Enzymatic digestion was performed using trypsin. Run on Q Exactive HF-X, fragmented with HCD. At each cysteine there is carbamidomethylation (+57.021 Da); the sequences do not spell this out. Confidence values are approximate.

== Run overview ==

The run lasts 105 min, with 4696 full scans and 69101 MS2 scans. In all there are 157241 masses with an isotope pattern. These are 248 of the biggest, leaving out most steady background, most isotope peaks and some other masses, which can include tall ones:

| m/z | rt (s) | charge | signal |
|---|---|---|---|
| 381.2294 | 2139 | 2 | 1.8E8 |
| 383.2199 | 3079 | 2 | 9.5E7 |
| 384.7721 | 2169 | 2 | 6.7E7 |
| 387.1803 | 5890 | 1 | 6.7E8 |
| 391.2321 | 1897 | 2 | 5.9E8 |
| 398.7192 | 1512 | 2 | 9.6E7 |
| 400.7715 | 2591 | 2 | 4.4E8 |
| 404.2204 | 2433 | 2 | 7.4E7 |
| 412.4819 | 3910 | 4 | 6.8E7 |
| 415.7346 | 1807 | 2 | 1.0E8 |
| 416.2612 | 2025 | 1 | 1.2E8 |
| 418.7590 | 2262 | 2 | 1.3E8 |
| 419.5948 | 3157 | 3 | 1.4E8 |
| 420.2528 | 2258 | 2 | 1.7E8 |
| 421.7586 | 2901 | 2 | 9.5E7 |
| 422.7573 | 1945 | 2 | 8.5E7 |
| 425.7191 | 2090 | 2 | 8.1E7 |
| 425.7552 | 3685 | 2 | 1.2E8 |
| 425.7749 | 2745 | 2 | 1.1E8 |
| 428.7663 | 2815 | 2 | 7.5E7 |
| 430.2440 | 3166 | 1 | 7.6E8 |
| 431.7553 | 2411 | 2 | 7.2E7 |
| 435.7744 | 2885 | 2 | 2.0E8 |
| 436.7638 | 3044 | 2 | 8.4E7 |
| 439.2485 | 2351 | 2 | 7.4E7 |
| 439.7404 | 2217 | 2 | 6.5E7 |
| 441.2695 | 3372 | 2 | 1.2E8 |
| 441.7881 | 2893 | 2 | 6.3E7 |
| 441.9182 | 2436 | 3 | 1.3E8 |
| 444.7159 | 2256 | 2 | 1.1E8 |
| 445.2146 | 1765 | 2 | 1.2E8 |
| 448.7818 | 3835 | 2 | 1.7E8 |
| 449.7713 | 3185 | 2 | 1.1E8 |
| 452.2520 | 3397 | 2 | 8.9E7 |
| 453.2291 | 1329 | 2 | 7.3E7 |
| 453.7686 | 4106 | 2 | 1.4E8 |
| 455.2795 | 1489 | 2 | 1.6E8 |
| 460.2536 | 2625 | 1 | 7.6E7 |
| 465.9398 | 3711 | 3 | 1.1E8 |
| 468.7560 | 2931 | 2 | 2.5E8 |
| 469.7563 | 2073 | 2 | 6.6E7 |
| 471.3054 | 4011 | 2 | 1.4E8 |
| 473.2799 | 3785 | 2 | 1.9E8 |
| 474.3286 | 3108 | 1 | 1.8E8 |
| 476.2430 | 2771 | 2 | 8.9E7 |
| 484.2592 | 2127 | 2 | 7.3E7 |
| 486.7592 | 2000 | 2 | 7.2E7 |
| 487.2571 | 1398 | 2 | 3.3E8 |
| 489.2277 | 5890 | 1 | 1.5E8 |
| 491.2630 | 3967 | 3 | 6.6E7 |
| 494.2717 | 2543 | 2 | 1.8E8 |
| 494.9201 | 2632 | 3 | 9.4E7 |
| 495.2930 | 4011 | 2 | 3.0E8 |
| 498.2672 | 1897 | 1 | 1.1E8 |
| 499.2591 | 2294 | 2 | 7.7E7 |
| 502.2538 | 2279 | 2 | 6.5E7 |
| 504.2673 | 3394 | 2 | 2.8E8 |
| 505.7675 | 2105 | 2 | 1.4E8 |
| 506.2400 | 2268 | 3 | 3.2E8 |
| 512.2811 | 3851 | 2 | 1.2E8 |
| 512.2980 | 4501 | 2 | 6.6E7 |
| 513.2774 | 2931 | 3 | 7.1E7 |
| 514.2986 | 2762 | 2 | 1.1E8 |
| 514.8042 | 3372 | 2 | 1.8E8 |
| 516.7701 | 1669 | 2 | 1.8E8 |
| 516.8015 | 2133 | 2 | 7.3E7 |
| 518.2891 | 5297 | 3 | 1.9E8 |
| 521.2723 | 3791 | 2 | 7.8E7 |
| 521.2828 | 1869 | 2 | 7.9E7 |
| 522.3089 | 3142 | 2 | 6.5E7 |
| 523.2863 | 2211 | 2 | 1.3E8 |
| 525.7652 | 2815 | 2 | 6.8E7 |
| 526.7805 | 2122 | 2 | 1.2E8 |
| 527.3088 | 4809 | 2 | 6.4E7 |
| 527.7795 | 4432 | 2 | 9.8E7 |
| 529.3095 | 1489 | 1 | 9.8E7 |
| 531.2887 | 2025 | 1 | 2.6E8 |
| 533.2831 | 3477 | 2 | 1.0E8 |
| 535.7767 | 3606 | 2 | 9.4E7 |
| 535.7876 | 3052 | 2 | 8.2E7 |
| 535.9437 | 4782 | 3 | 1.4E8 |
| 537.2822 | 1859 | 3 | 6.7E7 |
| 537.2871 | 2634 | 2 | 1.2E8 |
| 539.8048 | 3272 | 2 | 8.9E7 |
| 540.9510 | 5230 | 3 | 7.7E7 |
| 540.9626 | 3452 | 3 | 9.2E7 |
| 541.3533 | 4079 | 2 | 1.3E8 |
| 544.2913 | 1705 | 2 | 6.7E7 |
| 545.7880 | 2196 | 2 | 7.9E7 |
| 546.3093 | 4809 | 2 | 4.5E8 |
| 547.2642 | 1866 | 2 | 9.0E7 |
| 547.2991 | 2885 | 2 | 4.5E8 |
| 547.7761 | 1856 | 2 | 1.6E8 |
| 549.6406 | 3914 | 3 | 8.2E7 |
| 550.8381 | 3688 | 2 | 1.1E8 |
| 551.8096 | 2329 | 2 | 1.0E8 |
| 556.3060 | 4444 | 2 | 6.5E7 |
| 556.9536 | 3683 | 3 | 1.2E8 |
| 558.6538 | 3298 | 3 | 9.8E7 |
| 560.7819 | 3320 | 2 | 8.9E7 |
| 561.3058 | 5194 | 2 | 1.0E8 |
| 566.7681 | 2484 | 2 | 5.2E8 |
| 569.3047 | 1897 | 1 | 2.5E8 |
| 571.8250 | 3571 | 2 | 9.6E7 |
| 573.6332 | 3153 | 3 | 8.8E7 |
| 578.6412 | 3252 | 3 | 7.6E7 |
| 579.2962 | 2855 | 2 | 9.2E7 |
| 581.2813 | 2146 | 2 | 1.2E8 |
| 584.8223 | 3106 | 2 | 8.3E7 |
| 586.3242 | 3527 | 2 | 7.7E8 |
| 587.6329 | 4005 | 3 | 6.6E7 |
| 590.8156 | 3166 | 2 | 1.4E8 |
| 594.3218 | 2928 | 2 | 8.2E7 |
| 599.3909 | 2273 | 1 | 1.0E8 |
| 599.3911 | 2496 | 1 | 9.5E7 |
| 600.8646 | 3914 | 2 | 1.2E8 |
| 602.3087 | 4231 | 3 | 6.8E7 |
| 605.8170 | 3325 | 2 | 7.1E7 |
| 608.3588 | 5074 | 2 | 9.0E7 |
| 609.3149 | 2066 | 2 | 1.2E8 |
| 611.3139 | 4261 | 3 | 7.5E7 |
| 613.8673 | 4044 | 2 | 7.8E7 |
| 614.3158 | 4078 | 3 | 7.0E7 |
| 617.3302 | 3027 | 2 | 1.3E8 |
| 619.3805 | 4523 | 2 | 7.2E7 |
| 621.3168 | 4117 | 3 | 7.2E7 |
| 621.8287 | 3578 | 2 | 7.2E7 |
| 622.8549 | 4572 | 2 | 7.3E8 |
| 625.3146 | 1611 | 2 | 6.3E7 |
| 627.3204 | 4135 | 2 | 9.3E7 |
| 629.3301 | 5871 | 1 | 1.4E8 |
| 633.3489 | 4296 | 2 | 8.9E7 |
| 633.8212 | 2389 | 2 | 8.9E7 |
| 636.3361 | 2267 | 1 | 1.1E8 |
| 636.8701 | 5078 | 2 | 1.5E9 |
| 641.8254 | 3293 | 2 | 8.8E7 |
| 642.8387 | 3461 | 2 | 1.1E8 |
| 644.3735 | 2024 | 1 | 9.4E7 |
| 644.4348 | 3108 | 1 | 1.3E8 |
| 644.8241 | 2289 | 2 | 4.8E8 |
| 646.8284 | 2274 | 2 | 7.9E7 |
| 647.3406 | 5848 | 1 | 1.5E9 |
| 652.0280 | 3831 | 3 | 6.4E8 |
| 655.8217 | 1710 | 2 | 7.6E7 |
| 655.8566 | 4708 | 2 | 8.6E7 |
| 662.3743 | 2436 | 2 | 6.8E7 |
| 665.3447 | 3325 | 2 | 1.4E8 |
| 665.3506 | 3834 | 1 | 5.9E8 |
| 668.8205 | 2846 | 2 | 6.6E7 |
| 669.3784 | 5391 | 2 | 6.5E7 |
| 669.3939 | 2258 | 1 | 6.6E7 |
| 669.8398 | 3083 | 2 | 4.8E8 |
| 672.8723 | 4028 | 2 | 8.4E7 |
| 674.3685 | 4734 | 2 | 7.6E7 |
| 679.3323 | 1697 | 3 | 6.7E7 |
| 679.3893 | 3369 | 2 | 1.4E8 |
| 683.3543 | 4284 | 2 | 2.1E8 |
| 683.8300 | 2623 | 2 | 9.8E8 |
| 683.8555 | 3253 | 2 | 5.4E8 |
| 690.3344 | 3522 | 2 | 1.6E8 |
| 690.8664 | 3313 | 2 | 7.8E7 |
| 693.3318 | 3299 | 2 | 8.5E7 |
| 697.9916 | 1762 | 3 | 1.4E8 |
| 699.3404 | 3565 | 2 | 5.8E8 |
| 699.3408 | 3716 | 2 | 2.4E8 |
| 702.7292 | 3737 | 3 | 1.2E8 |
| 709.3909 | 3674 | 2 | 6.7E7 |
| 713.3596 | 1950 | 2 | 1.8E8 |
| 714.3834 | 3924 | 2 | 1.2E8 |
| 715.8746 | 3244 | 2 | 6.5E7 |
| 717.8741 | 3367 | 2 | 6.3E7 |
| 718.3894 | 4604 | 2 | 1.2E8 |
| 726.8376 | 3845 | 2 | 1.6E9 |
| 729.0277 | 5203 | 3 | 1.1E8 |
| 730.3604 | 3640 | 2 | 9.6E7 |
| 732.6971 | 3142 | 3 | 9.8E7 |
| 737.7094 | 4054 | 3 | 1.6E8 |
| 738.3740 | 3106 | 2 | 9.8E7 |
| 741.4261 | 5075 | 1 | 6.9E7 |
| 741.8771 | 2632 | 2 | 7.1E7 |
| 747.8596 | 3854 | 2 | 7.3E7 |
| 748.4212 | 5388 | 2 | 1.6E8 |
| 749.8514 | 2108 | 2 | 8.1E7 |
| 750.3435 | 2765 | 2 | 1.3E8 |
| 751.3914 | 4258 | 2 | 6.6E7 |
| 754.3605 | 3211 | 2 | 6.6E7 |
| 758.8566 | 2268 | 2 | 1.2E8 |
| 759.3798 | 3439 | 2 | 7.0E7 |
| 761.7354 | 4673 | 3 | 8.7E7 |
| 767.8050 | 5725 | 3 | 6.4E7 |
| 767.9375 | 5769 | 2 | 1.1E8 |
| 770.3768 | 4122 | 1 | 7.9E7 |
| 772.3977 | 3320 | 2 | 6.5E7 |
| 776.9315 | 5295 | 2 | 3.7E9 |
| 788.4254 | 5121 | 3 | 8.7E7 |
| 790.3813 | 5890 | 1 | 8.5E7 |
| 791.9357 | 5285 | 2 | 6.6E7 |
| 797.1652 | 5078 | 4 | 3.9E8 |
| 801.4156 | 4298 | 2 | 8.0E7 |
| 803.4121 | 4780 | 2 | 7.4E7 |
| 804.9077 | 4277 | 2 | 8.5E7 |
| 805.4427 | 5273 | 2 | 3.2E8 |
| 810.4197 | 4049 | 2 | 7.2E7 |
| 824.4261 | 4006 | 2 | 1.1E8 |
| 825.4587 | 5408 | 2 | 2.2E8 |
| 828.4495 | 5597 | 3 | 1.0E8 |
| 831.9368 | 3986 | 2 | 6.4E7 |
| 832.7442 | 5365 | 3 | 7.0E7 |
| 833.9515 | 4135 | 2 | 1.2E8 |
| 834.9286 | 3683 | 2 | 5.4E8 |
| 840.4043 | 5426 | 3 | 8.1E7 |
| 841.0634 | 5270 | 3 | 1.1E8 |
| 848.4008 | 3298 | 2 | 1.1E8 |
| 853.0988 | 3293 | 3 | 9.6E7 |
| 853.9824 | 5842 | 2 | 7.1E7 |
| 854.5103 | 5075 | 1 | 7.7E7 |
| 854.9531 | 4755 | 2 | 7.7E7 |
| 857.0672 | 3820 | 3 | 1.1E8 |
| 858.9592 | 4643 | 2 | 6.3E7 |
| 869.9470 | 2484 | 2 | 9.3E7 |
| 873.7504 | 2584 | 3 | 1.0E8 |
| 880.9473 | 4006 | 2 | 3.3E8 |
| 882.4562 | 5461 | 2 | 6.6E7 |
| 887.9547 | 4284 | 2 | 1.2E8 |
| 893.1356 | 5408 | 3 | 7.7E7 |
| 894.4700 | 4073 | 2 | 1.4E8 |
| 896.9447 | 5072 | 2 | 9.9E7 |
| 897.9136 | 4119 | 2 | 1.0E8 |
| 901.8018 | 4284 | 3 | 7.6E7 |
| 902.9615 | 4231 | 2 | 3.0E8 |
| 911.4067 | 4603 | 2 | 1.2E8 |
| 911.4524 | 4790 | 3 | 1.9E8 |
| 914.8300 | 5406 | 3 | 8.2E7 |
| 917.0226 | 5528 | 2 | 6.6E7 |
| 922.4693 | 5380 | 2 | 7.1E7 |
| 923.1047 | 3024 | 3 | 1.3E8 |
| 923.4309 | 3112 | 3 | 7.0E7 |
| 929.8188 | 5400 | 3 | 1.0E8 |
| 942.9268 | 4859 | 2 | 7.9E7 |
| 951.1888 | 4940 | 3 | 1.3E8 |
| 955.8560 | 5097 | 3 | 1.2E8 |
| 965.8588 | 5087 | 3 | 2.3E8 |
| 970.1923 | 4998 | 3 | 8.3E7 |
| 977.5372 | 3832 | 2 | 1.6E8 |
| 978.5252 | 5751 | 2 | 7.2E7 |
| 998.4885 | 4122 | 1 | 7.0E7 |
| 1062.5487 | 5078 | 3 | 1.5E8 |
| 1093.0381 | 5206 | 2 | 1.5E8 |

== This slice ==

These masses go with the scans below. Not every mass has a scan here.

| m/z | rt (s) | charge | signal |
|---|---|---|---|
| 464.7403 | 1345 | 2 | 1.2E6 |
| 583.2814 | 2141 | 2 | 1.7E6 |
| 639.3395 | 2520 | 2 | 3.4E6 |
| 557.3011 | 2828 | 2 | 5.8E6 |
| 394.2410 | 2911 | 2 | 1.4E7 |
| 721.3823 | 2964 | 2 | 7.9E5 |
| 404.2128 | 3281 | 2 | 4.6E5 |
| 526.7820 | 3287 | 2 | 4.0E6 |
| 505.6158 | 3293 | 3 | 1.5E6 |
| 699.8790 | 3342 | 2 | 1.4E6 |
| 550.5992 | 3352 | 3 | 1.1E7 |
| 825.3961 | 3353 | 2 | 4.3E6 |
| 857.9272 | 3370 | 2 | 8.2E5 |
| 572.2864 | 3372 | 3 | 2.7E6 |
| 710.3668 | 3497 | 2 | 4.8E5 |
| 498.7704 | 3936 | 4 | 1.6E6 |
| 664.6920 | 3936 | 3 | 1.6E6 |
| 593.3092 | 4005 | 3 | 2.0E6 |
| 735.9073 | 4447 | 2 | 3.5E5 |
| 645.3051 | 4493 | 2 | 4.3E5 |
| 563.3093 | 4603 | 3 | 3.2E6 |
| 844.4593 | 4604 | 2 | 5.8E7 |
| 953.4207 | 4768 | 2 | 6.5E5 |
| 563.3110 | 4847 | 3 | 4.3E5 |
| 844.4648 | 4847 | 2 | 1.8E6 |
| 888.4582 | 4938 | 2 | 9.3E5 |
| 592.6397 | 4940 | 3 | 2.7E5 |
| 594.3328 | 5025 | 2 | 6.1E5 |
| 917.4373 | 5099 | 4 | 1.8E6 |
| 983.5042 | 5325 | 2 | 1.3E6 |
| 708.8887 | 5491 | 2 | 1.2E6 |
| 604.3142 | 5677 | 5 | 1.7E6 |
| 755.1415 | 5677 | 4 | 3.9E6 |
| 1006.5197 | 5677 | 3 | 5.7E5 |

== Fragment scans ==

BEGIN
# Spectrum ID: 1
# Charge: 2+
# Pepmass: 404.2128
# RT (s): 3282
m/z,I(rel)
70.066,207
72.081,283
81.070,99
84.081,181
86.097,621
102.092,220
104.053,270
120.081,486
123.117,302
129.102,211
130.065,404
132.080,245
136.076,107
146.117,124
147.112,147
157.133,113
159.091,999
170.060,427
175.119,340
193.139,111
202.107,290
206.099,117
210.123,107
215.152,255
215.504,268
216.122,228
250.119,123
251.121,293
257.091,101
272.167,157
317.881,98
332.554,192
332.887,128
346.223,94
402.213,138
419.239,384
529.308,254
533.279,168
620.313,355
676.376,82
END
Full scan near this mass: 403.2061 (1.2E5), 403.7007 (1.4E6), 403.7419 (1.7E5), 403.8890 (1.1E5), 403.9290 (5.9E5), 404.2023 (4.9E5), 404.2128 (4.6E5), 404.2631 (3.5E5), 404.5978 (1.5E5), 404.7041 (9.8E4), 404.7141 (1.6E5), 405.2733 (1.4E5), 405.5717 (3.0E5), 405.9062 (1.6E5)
Candidate: not identified

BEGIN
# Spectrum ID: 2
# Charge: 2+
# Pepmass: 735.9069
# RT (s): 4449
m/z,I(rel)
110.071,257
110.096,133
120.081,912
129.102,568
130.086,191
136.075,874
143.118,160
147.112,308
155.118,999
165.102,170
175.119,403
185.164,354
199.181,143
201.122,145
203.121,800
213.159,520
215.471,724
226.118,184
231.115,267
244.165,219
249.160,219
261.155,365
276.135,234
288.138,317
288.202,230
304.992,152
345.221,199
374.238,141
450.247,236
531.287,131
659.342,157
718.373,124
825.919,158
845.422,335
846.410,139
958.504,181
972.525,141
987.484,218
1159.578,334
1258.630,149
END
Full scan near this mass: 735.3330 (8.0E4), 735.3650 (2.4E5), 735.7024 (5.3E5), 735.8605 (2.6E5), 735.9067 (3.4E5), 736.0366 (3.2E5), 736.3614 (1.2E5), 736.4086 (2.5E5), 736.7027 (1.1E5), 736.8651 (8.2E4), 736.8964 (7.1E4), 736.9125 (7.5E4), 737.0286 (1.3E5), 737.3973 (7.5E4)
Candidate: VLVSNIWQADGLR 99%
What each peak is:
175.12: y1+
288.20: y2+
345.22: y3+
531.29: y5+
659.34: y6+
845.42: y7+
958.50: y8+
1159.58: y10+
1258.63: y11+
213.16: b2+
185.16: a2+

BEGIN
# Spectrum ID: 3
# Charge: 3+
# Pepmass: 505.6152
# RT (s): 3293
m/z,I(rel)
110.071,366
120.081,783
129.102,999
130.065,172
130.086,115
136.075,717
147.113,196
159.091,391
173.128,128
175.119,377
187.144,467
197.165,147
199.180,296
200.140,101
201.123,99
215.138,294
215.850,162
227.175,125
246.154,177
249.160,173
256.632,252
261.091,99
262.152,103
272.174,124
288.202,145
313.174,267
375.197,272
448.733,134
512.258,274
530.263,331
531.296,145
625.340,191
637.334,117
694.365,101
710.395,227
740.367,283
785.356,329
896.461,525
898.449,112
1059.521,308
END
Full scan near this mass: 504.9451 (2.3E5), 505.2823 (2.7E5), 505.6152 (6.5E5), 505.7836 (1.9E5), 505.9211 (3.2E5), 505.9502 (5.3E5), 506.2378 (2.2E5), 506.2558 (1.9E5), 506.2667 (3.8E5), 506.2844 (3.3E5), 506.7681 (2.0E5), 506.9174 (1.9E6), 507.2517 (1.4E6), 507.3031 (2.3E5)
Candidate: KLTLYGVDLHEAR 99%
What each peak is:
175.12: y1+
246.15: y2+
375.20: y3+
512.26: y4+
256.63: y4++
625.34: y5+
313.17: y5++
740.37: y6+
896.46: y8+
448.73: y8++
1059.52: y9+
530.26: y9++
637.33: y11++
187.14: LT-CO internal
215.14: LT internal
110.07: immonium H
136.08: immonium Y

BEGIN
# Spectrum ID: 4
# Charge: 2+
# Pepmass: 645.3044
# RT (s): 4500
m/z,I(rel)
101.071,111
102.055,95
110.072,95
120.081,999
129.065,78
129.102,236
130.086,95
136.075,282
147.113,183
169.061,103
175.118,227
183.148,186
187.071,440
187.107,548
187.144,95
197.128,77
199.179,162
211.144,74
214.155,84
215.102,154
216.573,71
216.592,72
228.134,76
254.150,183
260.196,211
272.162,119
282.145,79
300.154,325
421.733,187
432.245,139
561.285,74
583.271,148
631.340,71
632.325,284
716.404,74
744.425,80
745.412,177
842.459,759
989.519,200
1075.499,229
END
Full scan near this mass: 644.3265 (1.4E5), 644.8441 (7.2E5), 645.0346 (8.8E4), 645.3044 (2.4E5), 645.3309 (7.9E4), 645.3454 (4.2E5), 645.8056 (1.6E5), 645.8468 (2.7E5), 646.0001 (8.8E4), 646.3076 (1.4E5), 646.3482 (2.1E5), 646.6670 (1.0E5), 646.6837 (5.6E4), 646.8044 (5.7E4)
Candidate: DVDDELEWIR 90%
What each peak is:
175.12: y1+
716.40: y5+
1075.50: y8+
215.10: b2+
187.11: a2+
102.06: immonium E

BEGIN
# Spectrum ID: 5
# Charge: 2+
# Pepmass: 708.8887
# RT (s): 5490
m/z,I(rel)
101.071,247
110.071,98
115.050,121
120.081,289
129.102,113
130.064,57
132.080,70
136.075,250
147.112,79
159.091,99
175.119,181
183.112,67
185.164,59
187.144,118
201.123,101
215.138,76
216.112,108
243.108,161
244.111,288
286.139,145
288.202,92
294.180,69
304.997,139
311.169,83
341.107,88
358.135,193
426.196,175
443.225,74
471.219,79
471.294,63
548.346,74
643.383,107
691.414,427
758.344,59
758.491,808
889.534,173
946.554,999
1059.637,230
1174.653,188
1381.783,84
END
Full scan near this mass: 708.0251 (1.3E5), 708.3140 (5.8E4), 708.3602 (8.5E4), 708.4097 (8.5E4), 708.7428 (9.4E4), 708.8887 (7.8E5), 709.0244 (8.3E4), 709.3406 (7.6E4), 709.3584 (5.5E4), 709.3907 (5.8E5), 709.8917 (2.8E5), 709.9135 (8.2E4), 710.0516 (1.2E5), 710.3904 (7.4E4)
Candidate: GGQDLGMPLFILR 99%
What each peak is:
175.12: y1+
288.20: y2+
758.49: y6+
889.53: y7+
946.55: y8+
1059.64: y9+
1174.65: y10+
115.05: b2+
243.11: b3+
358.14: b4+
471.22: b5+
341.11: b4-NH3+
443.23: a5+
286.14: DLG internal
471.29: PLFI internal
101.07: immonium Q
120.08: immonium F

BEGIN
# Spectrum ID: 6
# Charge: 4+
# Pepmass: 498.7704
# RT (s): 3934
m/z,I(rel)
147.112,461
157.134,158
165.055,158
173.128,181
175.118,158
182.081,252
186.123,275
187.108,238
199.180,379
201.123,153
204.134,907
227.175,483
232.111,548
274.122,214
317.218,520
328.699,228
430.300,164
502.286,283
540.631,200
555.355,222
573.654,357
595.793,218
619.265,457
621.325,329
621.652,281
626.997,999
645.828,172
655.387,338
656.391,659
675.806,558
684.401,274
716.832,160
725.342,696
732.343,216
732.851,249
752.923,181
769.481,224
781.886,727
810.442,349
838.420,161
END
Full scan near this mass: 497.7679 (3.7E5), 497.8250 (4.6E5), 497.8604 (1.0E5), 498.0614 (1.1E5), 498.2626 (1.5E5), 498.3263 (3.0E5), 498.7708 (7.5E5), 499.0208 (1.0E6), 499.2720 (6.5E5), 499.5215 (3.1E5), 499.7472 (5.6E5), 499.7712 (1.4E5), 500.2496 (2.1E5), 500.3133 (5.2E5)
Candidate: LCVDHEEVRPDIVILGK 99%
What each peak is:
147.11: y1+
204.13: y2+
317.22: y3+
430.30: y4+
555.36: y10++
684.40: y12++
752.92: y13++
502.29: y13+++
810.44: y14++
540.63: y14+++
573.65: y15+++
627.00: y16+++
274.12: b2+
675.81: b11++
732.34: b12++
781.89: b13++
838.42: b14++
186.12: y2-H2O+
187.11: y2-NH3+
199.18: IL-CO internal
227.18: IL internal
732.85: b12++ M+1

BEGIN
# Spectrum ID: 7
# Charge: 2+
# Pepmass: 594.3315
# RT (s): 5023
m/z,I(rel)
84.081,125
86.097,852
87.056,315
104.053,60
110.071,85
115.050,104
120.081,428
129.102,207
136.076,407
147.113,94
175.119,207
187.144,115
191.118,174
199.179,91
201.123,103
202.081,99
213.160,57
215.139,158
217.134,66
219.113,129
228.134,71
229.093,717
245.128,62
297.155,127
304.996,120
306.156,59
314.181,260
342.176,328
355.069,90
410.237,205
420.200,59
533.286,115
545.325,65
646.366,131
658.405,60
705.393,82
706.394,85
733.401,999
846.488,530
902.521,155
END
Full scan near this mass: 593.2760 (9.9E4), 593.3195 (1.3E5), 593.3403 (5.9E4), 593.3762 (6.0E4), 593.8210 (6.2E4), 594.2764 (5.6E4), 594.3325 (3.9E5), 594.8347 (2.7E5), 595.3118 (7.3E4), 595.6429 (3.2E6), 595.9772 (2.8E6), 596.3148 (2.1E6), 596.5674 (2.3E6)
Candidate: GGNLISLLNMR 99%
What each peak is:
175.12: y1+
306.16: y2+
420.20: y3+
533.29: y4+
646.37: y5+
733.40: y6+
846.49: y7+
115.05: b2+
229.09: b3+
342.18: b4+
87.06: a2+
314.18: a4+
201.12: IS internal
228.13: NL internal
86.10: immonium L/I
104.05: immonium M

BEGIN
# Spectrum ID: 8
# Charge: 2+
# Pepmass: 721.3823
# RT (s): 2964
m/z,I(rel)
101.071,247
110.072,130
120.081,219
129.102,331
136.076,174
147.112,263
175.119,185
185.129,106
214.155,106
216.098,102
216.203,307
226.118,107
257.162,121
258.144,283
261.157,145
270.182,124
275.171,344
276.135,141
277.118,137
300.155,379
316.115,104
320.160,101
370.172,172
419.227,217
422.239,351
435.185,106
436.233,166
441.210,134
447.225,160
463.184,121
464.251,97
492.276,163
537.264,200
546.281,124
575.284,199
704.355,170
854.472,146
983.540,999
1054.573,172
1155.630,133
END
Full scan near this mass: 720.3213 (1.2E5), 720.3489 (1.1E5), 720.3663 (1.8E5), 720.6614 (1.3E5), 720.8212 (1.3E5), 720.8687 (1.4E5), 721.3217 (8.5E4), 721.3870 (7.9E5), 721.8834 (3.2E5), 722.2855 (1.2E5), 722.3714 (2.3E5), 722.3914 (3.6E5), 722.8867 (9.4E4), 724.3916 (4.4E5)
Candidate: ASQTAPQVLFSHR 90%
What each peak is:
175.12: y1+
546.28: y4+
983.54: y8+
492.28: y8++
1054.57: y9+
1155.63: y10+
370.17: b4-H2O+
441.21: b5-H2O+
101.07: immonium Q
110.07: immonium H
120.08: immonium F

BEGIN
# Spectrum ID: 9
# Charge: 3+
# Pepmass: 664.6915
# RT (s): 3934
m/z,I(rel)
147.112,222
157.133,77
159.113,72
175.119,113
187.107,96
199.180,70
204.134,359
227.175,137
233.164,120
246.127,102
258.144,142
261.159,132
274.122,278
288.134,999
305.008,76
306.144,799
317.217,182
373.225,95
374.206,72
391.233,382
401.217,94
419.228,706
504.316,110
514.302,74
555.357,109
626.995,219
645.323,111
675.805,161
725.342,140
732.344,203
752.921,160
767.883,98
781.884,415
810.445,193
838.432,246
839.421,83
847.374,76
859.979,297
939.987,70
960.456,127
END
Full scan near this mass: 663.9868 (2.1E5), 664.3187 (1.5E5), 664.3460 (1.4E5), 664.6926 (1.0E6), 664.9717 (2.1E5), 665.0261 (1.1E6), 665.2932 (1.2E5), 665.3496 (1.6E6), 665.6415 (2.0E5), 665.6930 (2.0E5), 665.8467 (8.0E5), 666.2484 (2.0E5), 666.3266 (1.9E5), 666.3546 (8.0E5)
Same neutral mass as scan 6, at another charge and at about the same time. The peaks in common include scan 6's b14++, y1+, y2+, y3+, y10++, y13++, y14++ and y16+++.
Candidate: LCVDHEEVRPDIVILGK 99%
What each peak is:
147.11: y1+
204.13: y2+
317.22: y3+
159.11: y3++
555.36: y10++
752.92: y13++
810.45: y14++
859.98: y15++
939.99: y16++
627.00: y16+++
274.12: b2+
675.81: b11++
732.34: b12++
781.88: b13++
838.43: b14++
187.11: y2-NH3+
246.13: a2+

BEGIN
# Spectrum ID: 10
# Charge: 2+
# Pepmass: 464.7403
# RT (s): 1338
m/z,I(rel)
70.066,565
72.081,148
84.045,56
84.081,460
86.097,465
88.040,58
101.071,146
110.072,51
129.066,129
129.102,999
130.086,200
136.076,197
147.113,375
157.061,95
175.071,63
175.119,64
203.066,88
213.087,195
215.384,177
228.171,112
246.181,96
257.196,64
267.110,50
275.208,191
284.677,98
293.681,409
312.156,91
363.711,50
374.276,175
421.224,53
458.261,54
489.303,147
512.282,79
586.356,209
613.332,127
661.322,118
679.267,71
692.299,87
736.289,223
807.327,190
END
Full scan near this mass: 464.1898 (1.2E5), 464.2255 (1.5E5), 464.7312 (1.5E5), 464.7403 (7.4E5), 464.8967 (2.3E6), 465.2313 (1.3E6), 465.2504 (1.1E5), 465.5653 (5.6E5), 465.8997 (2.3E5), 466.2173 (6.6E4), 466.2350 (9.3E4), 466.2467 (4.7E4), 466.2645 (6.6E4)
Candidate: SDITHEVK 99%
What each peak is:
147.11: y1+
246.18: y2+
512.28: y4+
613.33: y5+
363.71: y6++
421.22: y7++
203.07: b2+
129.10: y1-H2O+
130.09: y1-NH3+
228.17: y2-H2O+
175.07: a2+
72.08: immonium V
84.05: immonium E-H2O
84.08: immonium K-NH3
86.10: immonium L/I
88.04: immonium D
110.07: immonium H

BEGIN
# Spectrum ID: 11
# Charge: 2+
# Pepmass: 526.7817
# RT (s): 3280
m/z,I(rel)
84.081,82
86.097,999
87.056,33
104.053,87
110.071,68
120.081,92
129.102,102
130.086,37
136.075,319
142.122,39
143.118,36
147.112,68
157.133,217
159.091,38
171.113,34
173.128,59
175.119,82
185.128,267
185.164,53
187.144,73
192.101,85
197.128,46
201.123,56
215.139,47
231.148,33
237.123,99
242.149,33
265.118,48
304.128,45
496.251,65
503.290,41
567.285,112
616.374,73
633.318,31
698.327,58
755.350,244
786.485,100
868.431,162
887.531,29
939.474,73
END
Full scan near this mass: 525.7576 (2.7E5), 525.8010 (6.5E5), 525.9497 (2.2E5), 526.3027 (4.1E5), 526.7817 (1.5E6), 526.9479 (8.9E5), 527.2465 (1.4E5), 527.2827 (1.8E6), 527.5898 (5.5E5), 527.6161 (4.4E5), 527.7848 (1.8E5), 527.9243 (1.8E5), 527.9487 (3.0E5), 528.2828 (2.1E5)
Candidate: IALGMATYGR 99%
What each peak is:
175.12: y1+
496.25: y4+
567.29: y5+
698.33: y6+
755.35: y7+
868.43: y8+
939.47: y9+
185.13: b2+
157.13: a2+
143.12: LG-CO internal
171.11: LG internal
237.12: TY-CO internal
242.15: ALG internal
265.12: TY internal
86.10: immonium L/I
104.05: immonium M
136.08: immonium Y

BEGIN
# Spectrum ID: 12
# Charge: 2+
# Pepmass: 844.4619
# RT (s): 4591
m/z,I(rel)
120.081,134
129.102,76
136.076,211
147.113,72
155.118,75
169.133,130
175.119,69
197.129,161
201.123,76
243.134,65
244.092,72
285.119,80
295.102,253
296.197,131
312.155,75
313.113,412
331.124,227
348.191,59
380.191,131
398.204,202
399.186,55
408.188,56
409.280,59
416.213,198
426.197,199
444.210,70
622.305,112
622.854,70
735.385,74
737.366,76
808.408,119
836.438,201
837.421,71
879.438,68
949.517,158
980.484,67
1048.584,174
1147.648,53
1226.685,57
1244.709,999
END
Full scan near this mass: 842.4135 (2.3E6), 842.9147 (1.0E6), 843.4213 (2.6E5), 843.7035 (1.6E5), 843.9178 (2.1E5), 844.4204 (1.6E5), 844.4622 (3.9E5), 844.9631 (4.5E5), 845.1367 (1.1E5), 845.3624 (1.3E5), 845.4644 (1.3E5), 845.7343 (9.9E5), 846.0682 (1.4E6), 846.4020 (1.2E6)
Candidate: EGGSIPVVLTLSETTGK 99%
What each peak is:
147.11: y1+
622.31: y6+
735.39: y7+
836.44: y8+
949.52: y9+
1048.58: y10+
1147.65: y11+
1244.71: y12+
622.85: y12++
244.09: b3+
331.12: b4+
444.21: b5+
129.10: y1-H2O+
1226.69: y12-H2O+
313.11: b4-H2O+
426.20: b5-H2O+
416.21: a5+
169.13: PV-CO internal
197.13: PV internal
201.12: SI internal
296.20: PVV internal
409.28: IPVV internal

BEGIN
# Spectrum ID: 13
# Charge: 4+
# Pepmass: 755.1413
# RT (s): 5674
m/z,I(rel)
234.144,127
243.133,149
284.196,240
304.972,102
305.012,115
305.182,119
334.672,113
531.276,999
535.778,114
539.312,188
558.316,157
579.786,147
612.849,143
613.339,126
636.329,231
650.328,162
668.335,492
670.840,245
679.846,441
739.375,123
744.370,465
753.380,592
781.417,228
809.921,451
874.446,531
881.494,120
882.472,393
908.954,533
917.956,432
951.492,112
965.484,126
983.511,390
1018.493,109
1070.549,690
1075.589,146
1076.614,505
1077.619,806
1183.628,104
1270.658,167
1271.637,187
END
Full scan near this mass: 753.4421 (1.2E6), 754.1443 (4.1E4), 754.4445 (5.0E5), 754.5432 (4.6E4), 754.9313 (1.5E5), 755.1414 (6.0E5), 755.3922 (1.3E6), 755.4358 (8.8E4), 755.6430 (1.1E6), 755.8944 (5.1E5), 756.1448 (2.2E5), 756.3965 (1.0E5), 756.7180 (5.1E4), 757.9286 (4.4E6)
Candidate: no reliable match

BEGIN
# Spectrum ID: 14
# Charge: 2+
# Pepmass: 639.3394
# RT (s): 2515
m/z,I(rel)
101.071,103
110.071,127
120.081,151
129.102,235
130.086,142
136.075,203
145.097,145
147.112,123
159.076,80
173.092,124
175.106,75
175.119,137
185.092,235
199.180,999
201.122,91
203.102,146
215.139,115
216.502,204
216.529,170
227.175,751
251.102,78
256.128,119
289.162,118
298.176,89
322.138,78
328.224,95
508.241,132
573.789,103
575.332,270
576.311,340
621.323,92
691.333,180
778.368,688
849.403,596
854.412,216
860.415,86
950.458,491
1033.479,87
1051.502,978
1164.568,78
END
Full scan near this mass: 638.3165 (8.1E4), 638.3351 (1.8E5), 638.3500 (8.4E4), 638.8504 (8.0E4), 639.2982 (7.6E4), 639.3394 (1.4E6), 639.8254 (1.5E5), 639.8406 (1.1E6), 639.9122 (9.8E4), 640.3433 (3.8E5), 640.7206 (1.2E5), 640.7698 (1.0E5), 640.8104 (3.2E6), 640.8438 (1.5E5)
Candidate: ILTTASDSSLGGR 99%
What each peak is:
175.12: y1+
289.16: y3+
576.31: y6+
691.33: y7+
778.37: y8+
849.40: y9+
950.46: y10+
1051.50: y11+
227.18: b2+
328.22: b3+
1033.48: y11-H2O+
573.79: y12-H2O++
199.18: a2+
145.10: TA-CO internal
159.08: AS internal
173.09: TA internal
185.09: TT-H2O internal
201.12: SL internal
203.10: TT internal
215.14: LT internal

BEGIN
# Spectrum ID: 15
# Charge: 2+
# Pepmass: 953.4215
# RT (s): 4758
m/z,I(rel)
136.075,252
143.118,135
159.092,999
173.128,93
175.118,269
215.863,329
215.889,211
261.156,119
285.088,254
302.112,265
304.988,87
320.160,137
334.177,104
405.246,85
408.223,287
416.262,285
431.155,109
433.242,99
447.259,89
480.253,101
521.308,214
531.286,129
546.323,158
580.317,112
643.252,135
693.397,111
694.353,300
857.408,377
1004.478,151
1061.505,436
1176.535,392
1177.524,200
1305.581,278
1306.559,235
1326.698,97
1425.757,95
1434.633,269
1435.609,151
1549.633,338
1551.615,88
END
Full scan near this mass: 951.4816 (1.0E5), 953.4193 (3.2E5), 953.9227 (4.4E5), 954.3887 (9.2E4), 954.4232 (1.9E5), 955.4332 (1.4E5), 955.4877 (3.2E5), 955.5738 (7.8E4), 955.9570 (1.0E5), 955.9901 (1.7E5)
Candidate: GLWDEEDGFYYDQLR 99%
What each peak is:
175.12: y1+
416.26: y3+
531.29: y4+
694.35: y5+
857.41: y6+
1004.48: y7+
1061.51: y8+
1176.54: y9+
1305.58: y10+
1434.63: y11+
1549.63: y12+
143.12: a2+
302.11: WD internal
431.16: WDE internal
136.08: immonium Y
159.09: immonium W

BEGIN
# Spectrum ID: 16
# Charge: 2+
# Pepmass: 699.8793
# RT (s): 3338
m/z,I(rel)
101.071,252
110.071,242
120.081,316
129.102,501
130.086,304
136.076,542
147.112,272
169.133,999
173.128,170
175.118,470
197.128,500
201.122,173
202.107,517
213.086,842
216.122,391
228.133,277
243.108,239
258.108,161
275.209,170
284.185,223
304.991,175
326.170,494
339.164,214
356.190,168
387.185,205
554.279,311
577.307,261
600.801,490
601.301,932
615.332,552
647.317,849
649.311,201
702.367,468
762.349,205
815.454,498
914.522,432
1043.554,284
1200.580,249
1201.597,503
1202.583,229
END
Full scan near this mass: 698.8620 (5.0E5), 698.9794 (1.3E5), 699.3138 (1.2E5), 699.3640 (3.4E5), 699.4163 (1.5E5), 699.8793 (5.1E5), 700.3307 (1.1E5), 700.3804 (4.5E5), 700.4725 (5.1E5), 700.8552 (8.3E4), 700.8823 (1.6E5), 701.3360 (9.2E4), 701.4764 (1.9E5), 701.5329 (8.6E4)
Candidate: LNQEVLSPLEEK 99%
What each peak is:
147.11: y1+
615.33: y5+
702.37: y6+
815.45: y7+
914.52: y8+
1043.55: y9+
228.13: b2+
356.19: b3+
129.10: y1-H2O+
130.09: y1-NH3+
387.19: y3-H2O+
577.31: y10-H2O++
339.16: b3-NH3+
101.07: immonium Q

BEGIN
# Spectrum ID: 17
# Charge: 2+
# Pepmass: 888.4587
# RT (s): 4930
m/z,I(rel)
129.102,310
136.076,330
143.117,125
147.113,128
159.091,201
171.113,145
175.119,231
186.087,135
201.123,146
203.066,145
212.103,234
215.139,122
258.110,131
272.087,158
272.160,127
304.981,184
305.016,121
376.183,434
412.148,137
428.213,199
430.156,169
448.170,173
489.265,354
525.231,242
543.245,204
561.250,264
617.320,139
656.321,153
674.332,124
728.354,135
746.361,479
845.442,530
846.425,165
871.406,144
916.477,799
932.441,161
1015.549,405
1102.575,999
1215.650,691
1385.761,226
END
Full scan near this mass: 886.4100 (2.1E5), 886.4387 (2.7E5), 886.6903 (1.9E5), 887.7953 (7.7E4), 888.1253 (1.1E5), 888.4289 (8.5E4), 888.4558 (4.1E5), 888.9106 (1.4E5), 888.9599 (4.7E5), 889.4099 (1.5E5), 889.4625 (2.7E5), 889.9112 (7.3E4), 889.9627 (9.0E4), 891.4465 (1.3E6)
Candidate: DSSTGLLSVAVEQIGGDK 99%
What each peak is:
147.11: y1+
376.18: y4+
489.27: y5+
617.32: y6+
746.36: y7+
845.44: y8+
916.48: y9+
1015.55: y10+
1102.58: y11+
1215.65: y12+
1385.76: y14+
203.07: b2+
448.17: b5+
561.25: b6+
674.33: b7+
129.10: y1-H2O+
728.35: y7-H2O+
272.09: b3-H2O+
430.16: b5-H2O+
543.25: b6-H2O+
656.32: b7-H2O+
143.12: GL-CO internal
171.11: GL internal
201.12: LS internal
258.11: EQ internal
272.16: TGL internal
428.21: AVEQ internal

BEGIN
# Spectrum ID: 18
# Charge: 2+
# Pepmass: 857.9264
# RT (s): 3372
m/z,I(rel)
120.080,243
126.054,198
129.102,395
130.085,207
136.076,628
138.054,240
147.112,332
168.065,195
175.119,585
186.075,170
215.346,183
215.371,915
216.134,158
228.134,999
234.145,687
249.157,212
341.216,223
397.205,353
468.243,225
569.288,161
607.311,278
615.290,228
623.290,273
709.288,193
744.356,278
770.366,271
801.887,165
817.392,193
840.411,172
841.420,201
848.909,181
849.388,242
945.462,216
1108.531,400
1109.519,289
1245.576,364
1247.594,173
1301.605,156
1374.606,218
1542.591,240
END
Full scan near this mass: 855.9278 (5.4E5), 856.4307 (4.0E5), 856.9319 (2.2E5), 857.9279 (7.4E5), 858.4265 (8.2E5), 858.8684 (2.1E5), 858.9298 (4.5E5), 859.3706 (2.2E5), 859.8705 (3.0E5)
Candidate: LNIEHYQTFTAYSK 99%
What each peak is:
147.11: y1+
234.15: y2+
397.21: y3+
468.24: y4+
569.29: y5+
817.39: y7+
945.46: y8+
1108.53: y9+
1245.58: y10+
623.29: y10++
1374.61: y11+
744.36: y12++
228.13: b2+
341.22: b3+
607.31: b5+
770.37: b6+
1247.59: b10+
129.10: y1-H2O+
130.09: y1-NH3+
216.13: y2-H2O+
615.29: b10-H2O++
1301.61: b11-NH3+
848.91: prec-H2O++
120.08: immonium F
136.08: immonium Y

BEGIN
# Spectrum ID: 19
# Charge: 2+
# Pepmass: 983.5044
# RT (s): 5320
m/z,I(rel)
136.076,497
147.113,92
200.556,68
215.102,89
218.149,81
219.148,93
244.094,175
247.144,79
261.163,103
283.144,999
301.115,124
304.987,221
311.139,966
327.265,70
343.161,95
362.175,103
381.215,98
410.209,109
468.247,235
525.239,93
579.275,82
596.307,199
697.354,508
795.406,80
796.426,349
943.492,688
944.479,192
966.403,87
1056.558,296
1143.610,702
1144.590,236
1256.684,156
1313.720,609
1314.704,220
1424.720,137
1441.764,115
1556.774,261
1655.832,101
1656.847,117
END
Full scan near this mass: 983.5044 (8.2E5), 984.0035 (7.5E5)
Candidate: YFIDQGLSVFVTQSYAK 99%
What each peak is:
147.11: y1+
218.15: y2+
381.22: y3+
468.25: y4+
596.31: y5+
697.35: y6+
796.43: y7+
943.49: y8+
311.14: b2+
579.28: y5-NH3+
283.14: a2+
219.15: VF-CO internal
244.09: DQ internal
247.14: VF internal
301.12: DQG internal
136.08: immonium Y

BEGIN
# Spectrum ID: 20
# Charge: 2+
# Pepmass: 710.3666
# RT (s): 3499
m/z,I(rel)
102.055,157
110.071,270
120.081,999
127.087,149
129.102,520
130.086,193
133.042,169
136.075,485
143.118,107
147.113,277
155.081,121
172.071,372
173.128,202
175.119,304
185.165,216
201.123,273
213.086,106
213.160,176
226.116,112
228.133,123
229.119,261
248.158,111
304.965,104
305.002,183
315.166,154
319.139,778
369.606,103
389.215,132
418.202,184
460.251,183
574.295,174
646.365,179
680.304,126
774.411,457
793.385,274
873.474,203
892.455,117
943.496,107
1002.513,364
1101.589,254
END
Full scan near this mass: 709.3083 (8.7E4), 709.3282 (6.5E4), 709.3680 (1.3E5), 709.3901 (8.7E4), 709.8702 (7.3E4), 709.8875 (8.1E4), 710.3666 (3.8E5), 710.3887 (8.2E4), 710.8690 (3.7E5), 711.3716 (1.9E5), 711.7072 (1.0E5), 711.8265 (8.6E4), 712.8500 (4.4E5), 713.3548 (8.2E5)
Candidate: NGFVEVSLNAGQGK 99%
What each peak is:
147.11: y1+
389.22: y4+
460.25: y5+
574.30: y6+
774.41: y8+
873.47: y9+
1002.51: y10+
1101.59: y11+
172.07: b2+
319.14: b3+
129.10: y1-H2O+
130.09: y1-NH3+
315.17: y3-NH3+
173.13: SL-CO internal
201.12: SL internal
228.13: LN internal
229.12: VE internal
102.06: immonium E
120.08: immonium F

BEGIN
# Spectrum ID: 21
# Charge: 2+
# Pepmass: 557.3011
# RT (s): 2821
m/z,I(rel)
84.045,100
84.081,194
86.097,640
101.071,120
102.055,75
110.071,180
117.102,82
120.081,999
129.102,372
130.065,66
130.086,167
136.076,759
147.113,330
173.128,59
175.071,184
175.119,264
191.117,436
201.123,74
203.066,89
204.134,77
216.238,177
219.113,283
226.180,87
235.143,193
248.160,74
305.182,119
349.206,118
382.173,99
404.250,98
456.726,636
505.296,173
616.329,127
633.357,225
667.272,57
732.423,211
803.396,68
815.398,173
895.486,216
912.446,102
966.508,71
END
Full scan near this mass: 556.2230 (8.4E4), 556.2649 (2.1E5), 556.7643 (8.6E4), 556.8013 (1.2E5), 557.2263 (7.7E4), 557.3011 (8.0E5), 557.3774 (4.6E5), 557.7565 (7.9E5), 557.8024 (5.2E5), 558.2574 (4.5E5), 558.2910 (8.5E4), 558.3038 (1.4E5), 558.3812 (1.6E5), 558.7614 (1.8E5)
Candidate: FAYVQGVTTK 99%
What each peak is:
147.11: y1+
248.16: y2+
349.21: y3+
505.30: y5+
633.36: y6+
732.42: y7+
895.49: y8+
219.11: b2+
382.17: b3+
129.10: y1-H2O+
130.09: y1-NH3+
616.33: y6-NH3+
191.12: a2+
173.13: VT-CO internal
201.12: VT internal
84.05: immonium Q-NH3
84.08: immonium K-NH3
101.07: immonium Q
120.08: immonium F
136.08: immonium Y

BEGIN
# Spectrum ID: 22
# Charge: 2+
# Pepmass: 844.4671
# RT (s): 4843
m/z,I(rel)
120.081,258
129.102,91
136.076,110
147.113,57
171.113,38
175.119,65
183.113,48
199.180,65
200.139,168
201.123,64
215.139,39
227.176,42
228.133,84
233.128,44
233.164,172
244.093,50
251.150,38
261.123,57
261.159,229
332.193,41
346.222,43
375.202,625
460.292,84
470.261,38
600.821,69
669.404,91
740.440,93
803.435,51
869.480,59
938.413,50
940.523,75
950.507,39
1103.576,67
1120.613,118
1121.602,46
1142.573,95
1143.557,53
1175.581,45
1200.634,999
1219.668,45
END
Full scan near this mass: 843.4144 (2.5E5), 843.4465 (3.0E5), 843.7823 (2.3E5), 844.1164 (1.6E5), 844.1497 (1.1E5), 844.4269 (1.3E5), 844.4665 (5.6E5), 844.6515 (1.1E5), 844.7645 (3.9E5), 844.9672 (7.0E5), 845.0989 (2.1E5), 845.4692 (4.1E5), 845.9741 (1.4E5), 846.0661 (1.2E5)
Candidate: FLNIPYAEAPVGQLR 99%
What each peak is:
175.12: y1+
669.40: y6+
740.44: y7+
869.48: y8+
940.52: y9+
1103.58: y10+
1200.63: y11+
600.82: y11++
261.16: b2+
375.20: b3+
233.16: a2+
200.14: LN-CO internal
228.13: LN internal
233.13: PY-CO internal
261.12: PY internal
120.08: immonium F
136.08: immonium Y

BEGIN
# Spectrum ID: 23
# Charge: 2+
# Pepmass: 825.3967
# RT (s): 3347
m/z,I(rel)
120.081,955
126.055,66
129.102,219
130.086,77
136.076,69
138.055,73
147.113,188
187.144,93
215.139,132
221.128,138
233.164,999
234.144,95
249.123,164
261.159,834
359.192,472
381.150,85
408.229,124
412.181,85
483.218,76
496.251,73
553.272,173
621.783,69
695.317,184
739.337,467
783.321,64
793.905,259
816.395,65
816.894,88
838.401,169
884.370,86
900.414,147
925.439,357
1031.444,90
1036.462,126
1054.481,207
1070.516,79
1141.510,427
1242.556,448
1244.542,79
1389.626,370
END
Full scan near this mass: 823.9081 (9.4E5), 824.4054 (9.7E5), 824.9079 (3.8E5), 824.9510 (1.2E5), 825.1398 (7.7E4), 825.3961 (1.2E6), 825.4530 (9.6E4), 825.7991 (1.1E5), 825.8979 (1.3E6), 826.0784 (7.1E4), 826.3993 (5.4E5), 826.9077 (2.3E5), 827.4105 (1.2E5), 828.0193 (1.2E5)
Candidate: FLFTSESVGEGHPDK 99%
What each peak is:
147.11: y1+
359.19: y3+
496.25: y4+
553.27: y5+
739.34: y7+
838.40: y8+
925.44: y9+
1054.48: y10+
1141.51: y11+
1242.56: y12+
621.78: y12++
1389.63: y13+
695.32: y13++
261.16: b2+
408.23: b3+
129.10: y1-H2O+
130.09: y1-NH3+
1036.46: y10-H2O+
233.16: a2+
816.40: prec-H2O++
221.13: FT-CO internal
249.12: FT internal
381.15: GEGH internal
120.08: immonium F
816.89: prec-H2O++ M+1

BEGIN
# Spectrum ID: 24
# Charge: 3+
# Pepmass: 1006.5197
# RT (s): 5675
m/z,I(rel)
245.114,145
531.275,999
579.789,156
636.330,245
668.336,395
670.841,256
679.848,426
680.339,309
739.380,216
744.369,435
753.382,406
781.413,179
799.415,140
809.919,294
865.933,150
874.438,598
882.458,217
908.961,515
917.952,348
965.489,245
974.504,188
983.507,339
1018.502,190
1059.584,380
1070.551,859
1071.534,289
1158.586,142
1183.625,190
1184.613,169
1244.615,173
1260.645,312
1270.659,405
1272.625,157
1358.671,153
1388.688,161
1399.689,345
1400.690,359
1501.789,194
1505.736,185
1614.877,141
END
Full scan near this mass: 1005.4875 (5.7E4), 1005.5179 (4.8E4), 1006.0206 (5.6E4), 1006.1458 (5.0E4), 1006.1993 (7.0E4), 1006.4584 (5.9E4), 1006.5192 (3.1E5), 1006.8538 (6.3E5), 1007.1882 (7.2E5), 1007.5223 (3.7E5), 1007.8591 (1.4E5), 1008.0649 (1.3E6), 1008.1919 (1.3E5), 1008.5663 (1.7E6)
Candidate: no peptide assigned

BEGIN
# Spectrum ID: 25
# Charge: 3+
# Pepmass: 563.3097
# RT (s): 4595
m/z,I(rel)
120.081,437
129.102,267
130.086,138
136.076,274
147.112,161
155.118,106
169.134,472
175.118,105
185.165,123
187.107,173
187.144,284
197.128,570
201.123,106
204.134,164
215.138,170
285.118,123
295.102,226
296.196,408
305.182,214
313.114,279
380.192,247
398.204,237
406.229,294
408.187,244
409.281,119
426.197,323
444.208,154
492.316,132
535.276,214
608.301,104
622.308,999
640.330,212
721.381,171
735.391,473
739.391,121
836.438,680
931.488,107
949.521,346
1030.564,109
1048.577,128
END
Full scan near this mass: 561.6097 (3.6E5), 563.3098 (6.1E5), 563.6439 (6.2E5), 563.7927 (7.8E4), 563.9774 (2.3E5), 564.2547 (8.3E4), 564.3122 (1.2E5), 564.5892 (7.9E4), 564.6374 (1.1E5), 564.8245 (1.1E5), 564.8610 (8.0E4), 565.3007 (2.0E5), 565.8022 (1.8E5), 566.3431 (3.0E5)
Same neutral mass as scan 12, in a different charge state and at about the same time. Shared peaks include that scan's b5+, y1+, y6+, y7+, y8+, y9+ and y10+.
Candidate: EGGSIPVVLTLSETTGK 99%
What each peak is:
147.11: y1+
204.13: y2+
305.18: y3+
406.23: y4+
535.28: y5+
622.31: y6+
735.39: y7+
836.44: y8+
949.52: y9+
1048.58: y10+
444.21: b5+
640.33: b7+
739.39: b8+
129.10: y1-H2O+
130.09: y1-NH3+
187.11: y2-NH3+
1030.56: y10-H2O+
313.11: b4-H2O+
426.20: b5-H2O+
721.38: b8-H2O+
169.13: PV-CO internal
187.14: LT-CO internal
197.13: PV internal
201.12: SI internal
215.14: LT internal
296.20: PVV internal
409.28: IPVV internal

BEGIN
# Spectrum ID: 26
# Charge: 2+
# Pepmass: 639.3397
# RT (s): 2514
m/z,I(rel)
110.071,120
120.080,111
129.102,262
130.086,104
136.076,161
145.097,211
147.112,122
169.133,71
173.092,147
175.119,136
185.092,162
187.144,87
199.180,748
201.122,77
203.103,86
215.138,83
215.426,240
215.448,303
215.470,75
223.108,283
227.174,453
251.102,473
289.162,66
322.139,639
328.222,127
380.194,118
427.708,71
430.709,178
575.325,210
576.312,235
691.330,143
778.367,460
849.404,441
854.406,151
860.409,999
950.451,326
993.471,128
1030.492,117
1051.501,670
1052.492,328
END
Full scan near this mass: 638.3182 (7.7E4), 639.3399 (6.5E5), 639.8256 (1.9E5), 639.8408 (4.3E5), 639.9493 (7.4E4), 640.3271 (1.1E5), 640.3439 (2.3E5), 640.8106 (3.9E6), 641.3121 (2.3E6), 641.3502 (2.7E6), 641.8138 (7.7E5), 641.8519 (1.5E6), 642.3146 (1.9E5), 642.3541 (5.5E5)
Same precursor as scan 14 and at about the same time. Recurring here: that scan's y1+, y3+, y6+, y7+, y8+, y9+, y10+ and y11+.
Candidate: ILTTASDSSLGGR 99%
What each peak is:
175.12: y1+
289.16: y3+
576.31: y6+
691.33: y7+
778.37: y8+
849.40: y9+
950.45: y10+
1051.50: y11+
227.17: b2+
328.22: b3+
199.18: a2+

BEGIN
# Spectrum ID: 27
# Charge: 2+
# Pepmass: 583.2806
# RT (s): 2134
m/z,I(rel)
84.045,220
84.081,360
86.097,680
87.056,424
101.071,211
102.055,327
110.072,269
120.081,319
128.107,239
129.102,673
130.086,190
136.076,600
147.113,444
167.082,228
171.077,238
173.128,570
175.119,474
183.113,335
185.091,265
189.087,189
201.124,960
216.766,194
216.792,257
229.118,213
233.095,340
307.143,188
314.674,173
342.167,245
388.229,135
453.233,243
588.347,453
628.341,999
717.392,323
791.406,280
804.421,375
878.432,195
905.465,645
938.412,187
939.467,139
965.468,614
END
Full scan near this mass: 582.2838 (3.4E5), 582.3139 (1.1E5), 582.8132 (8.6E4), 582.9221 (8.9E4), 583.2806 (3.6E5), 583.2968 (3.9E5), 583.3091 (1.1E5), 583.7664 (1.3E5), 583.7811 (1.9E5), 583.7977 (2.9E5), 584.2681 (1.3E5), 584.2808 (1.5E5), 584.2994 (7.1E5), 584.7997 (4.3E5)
Candidate: EMTSETVNVR 99%
What each peak is:
175.12: y1+
388.23: y3+
588.35: y5+
717.39: y6+
804.42: y7+
905.47: y8+
453.23: y8++
102.06: a1+
233.10: a2+
84.05: immonium E-H2O
87.06: immonium N

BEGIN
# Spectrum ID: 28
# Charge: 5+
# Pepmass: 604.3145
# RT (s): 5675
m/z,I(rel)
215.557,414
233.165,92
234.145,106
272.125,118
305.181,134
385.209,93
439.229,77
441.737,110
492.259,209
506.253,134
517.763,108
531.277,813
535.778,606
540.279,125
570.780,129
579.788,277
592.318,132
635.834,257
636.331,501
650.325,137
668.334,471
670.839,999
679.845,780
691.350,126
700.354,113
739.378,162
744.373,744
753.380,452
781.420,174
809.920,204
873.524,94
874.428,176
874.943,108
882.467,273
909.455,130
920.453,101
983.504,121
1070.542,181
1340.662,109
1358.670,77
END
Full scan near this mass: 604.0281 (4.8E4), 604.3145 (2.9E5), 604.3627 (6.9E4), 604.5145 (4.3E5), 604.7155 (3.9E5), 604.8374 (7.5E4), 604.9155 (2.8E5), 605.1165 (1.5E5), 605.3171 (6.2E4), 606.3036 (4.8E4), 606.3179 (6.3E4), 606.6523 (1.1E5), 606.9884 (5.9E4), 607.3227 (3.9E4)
Candidate: unassigned

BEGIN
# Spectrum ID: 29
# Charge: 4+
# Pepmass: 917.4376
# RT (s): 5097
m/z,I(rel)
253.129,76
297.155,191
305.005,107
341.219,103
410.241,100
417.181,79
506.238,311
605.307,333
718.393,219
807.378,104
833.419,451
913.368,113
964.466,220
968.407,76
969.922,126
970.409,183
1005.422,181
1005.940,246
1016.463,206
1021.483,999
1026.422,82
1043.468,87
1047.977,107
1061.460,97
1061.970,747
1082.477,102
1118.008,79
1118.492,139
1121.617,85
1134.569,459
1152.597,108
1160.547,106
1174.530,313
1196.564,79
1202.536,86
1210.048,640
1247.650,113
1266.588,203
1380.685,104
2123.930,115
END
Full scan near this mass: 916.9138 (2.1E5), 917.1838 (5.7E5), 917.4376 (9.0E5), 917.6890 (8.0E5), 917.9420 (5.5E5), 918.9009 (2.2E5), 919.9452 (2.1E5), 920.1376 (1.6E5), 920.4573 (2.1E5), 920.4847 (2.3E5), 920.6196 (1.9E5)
Candidate: AILDCGFEHPSEVQHECIPQAILGMDIVCQAK selected as M+1 90%
What each peak is:
506.24: y4+
605.31: y5+
718.39: y6+
833.42: y7+
964.47: y8+
1021.48: y9+
1134.57: y10+
1247.65: y11+
1380.69: y24++
1043.47: b9+
1005.42: b17++
1061.97: b18++
1174.53: b20++
1210.05: b21++
1266.59: b22++
297.16: PQA internal
410.24: IPQA internal
417.18: LGMD internal

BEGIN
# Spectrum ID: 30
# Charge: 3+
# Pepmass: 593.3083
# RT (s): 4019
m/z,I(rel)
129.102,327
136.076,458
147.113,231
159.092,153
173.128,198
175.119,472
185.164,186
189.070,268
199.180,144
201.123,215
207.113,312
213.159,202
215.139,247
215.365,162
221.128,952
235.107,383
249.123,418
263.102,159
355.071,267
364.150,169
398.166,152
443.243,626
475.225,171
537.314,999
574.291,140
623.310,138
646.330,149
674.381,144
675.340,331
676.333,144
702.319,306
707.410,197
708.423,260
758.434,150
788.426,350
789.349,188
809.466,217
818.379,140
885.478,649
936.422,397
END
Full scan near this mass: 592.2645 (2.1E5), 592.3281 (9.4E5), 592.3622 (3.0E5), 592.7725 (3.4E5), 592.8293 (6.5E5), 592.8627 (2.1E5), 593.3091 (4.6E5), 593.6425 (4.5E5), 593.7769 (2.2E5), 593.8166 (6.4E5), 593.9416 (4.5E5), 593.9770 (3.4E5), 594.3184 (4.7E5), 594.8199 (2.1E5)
Candidate: no reliable match

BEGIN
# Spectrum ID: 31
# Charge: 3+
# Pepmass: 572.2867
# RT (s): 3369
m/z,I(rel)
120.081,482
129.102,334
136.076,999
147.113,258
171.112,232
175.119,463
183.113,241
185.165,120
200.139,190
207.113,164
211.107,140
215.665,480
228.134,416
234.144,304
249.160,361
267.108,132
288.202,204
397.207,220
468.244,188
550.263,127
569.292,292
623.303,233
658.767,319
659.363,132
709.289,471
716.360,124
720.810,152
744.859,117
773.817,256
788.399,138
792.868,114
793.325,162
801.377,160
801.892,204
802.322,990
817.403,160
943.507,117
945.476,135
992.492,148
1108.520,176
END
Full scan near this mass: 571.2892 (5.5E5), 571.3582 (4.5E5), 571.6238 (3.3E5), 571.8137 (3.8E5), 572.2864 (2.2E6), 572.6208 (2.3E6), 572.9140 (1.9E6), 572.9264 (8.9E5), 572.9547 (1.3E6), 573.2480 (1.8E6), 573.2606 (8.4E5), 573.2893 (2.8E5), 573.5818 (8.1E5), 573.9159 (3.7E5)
The same neutral mass as scan 18, in a different charge state and at about the same time. Shared peaks include scan 18's y2+, y3+, y4+, y5+, y7+, y8+, y9+ and y10++.
Candidate: LNIEHYQTFTAYSK 99%
What each peak is:
147.11: y1+
234.14: y2+
397.21: y3+
468.24: y4+
569.29: y5+
716.36: y6+
817.40: y7+
945.48: y8+
1108.52: y9+
623.30: y10++
801.38: y13++
228.13: b2+
129.10: y1-H2O+
792.87: y13-NH3++
211.11: b2-NH3+
200.14: a2+
267.11: EH internal
120.08: immonium F
136.08: immonium Y

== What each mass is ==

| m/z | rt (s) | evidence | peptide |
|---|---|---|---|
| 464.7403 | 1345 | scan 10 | SDITHEVK |
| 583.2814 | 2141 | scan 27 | EMTSETVNVR |
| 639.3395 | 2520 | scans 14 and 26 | ILTTASDSSLGGR |
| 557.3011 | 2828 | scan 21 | FAYVQGVTTK |
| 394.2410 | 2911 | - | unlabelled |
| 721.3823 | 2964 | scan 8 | ASQTAPQVLFSHR |
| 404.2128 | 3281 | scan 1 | unlabelled |
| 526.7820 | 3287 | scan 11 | IALGMATYGR |
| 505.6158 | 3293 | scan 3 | KLTLYGVDLHEAR |
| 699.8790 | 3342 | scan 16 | LNQEVLSPLEEK |
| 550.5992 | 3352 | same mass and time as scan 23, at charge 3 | FLFTSESVGEGHPDK |
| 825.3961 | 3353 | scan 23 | FLFTSESVGEGHPDK |
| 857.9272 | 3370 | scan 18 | LNIEHYQTFTAYSK |
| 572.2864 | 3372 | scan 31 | LNIEHYQTFTAYSK |
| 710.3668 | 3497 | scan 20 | NGFVEVSLNAGQGK |
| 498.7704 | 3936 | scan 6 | LCVDHEEVRPDIVILGK |
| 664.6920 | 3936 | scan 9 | LCVDHEEVRPDIVILGK |
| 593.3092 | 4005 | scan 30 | unlabelled |
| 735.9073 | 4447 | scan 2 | VLVSNIWQADGLR |
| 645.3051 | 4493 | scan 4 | DVDDELEWIR |
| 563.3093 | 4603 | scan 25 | EGGSIPVVLTLSETTGK |
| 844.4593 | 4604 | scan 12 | EGGSIPVVLTLSETTGK |
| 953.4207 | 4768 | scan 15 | GLWDEEDGFYYDQLR |
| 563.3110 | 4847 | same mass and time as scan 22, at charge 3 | FLNIPYAEAPVGQLR |
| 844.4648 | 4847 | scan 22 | FLNIPYAEAPVGQLR |
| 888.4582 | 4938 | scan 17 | DSSTGLLSVAVEQIGGDK |
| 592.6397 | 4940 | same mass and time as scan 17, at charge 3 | DSSTGLLSVAVEQIGGDK |
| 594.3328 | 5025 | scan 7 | GGNLISLLNMR |
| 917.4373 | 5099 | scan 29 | AILDCGFEHPSEVQHECIPQAILGMDIVCQAK selected as M+1 |
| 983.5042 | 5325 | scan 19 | YFIDQGLSVFVTQSYAK |
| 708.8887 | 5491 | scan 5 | GGQDLGMPLFILR |
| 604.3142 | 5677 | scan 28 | unlabelled |
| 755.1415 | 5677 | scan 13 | unlabelled |
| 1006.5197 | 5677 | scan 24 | unlabelled |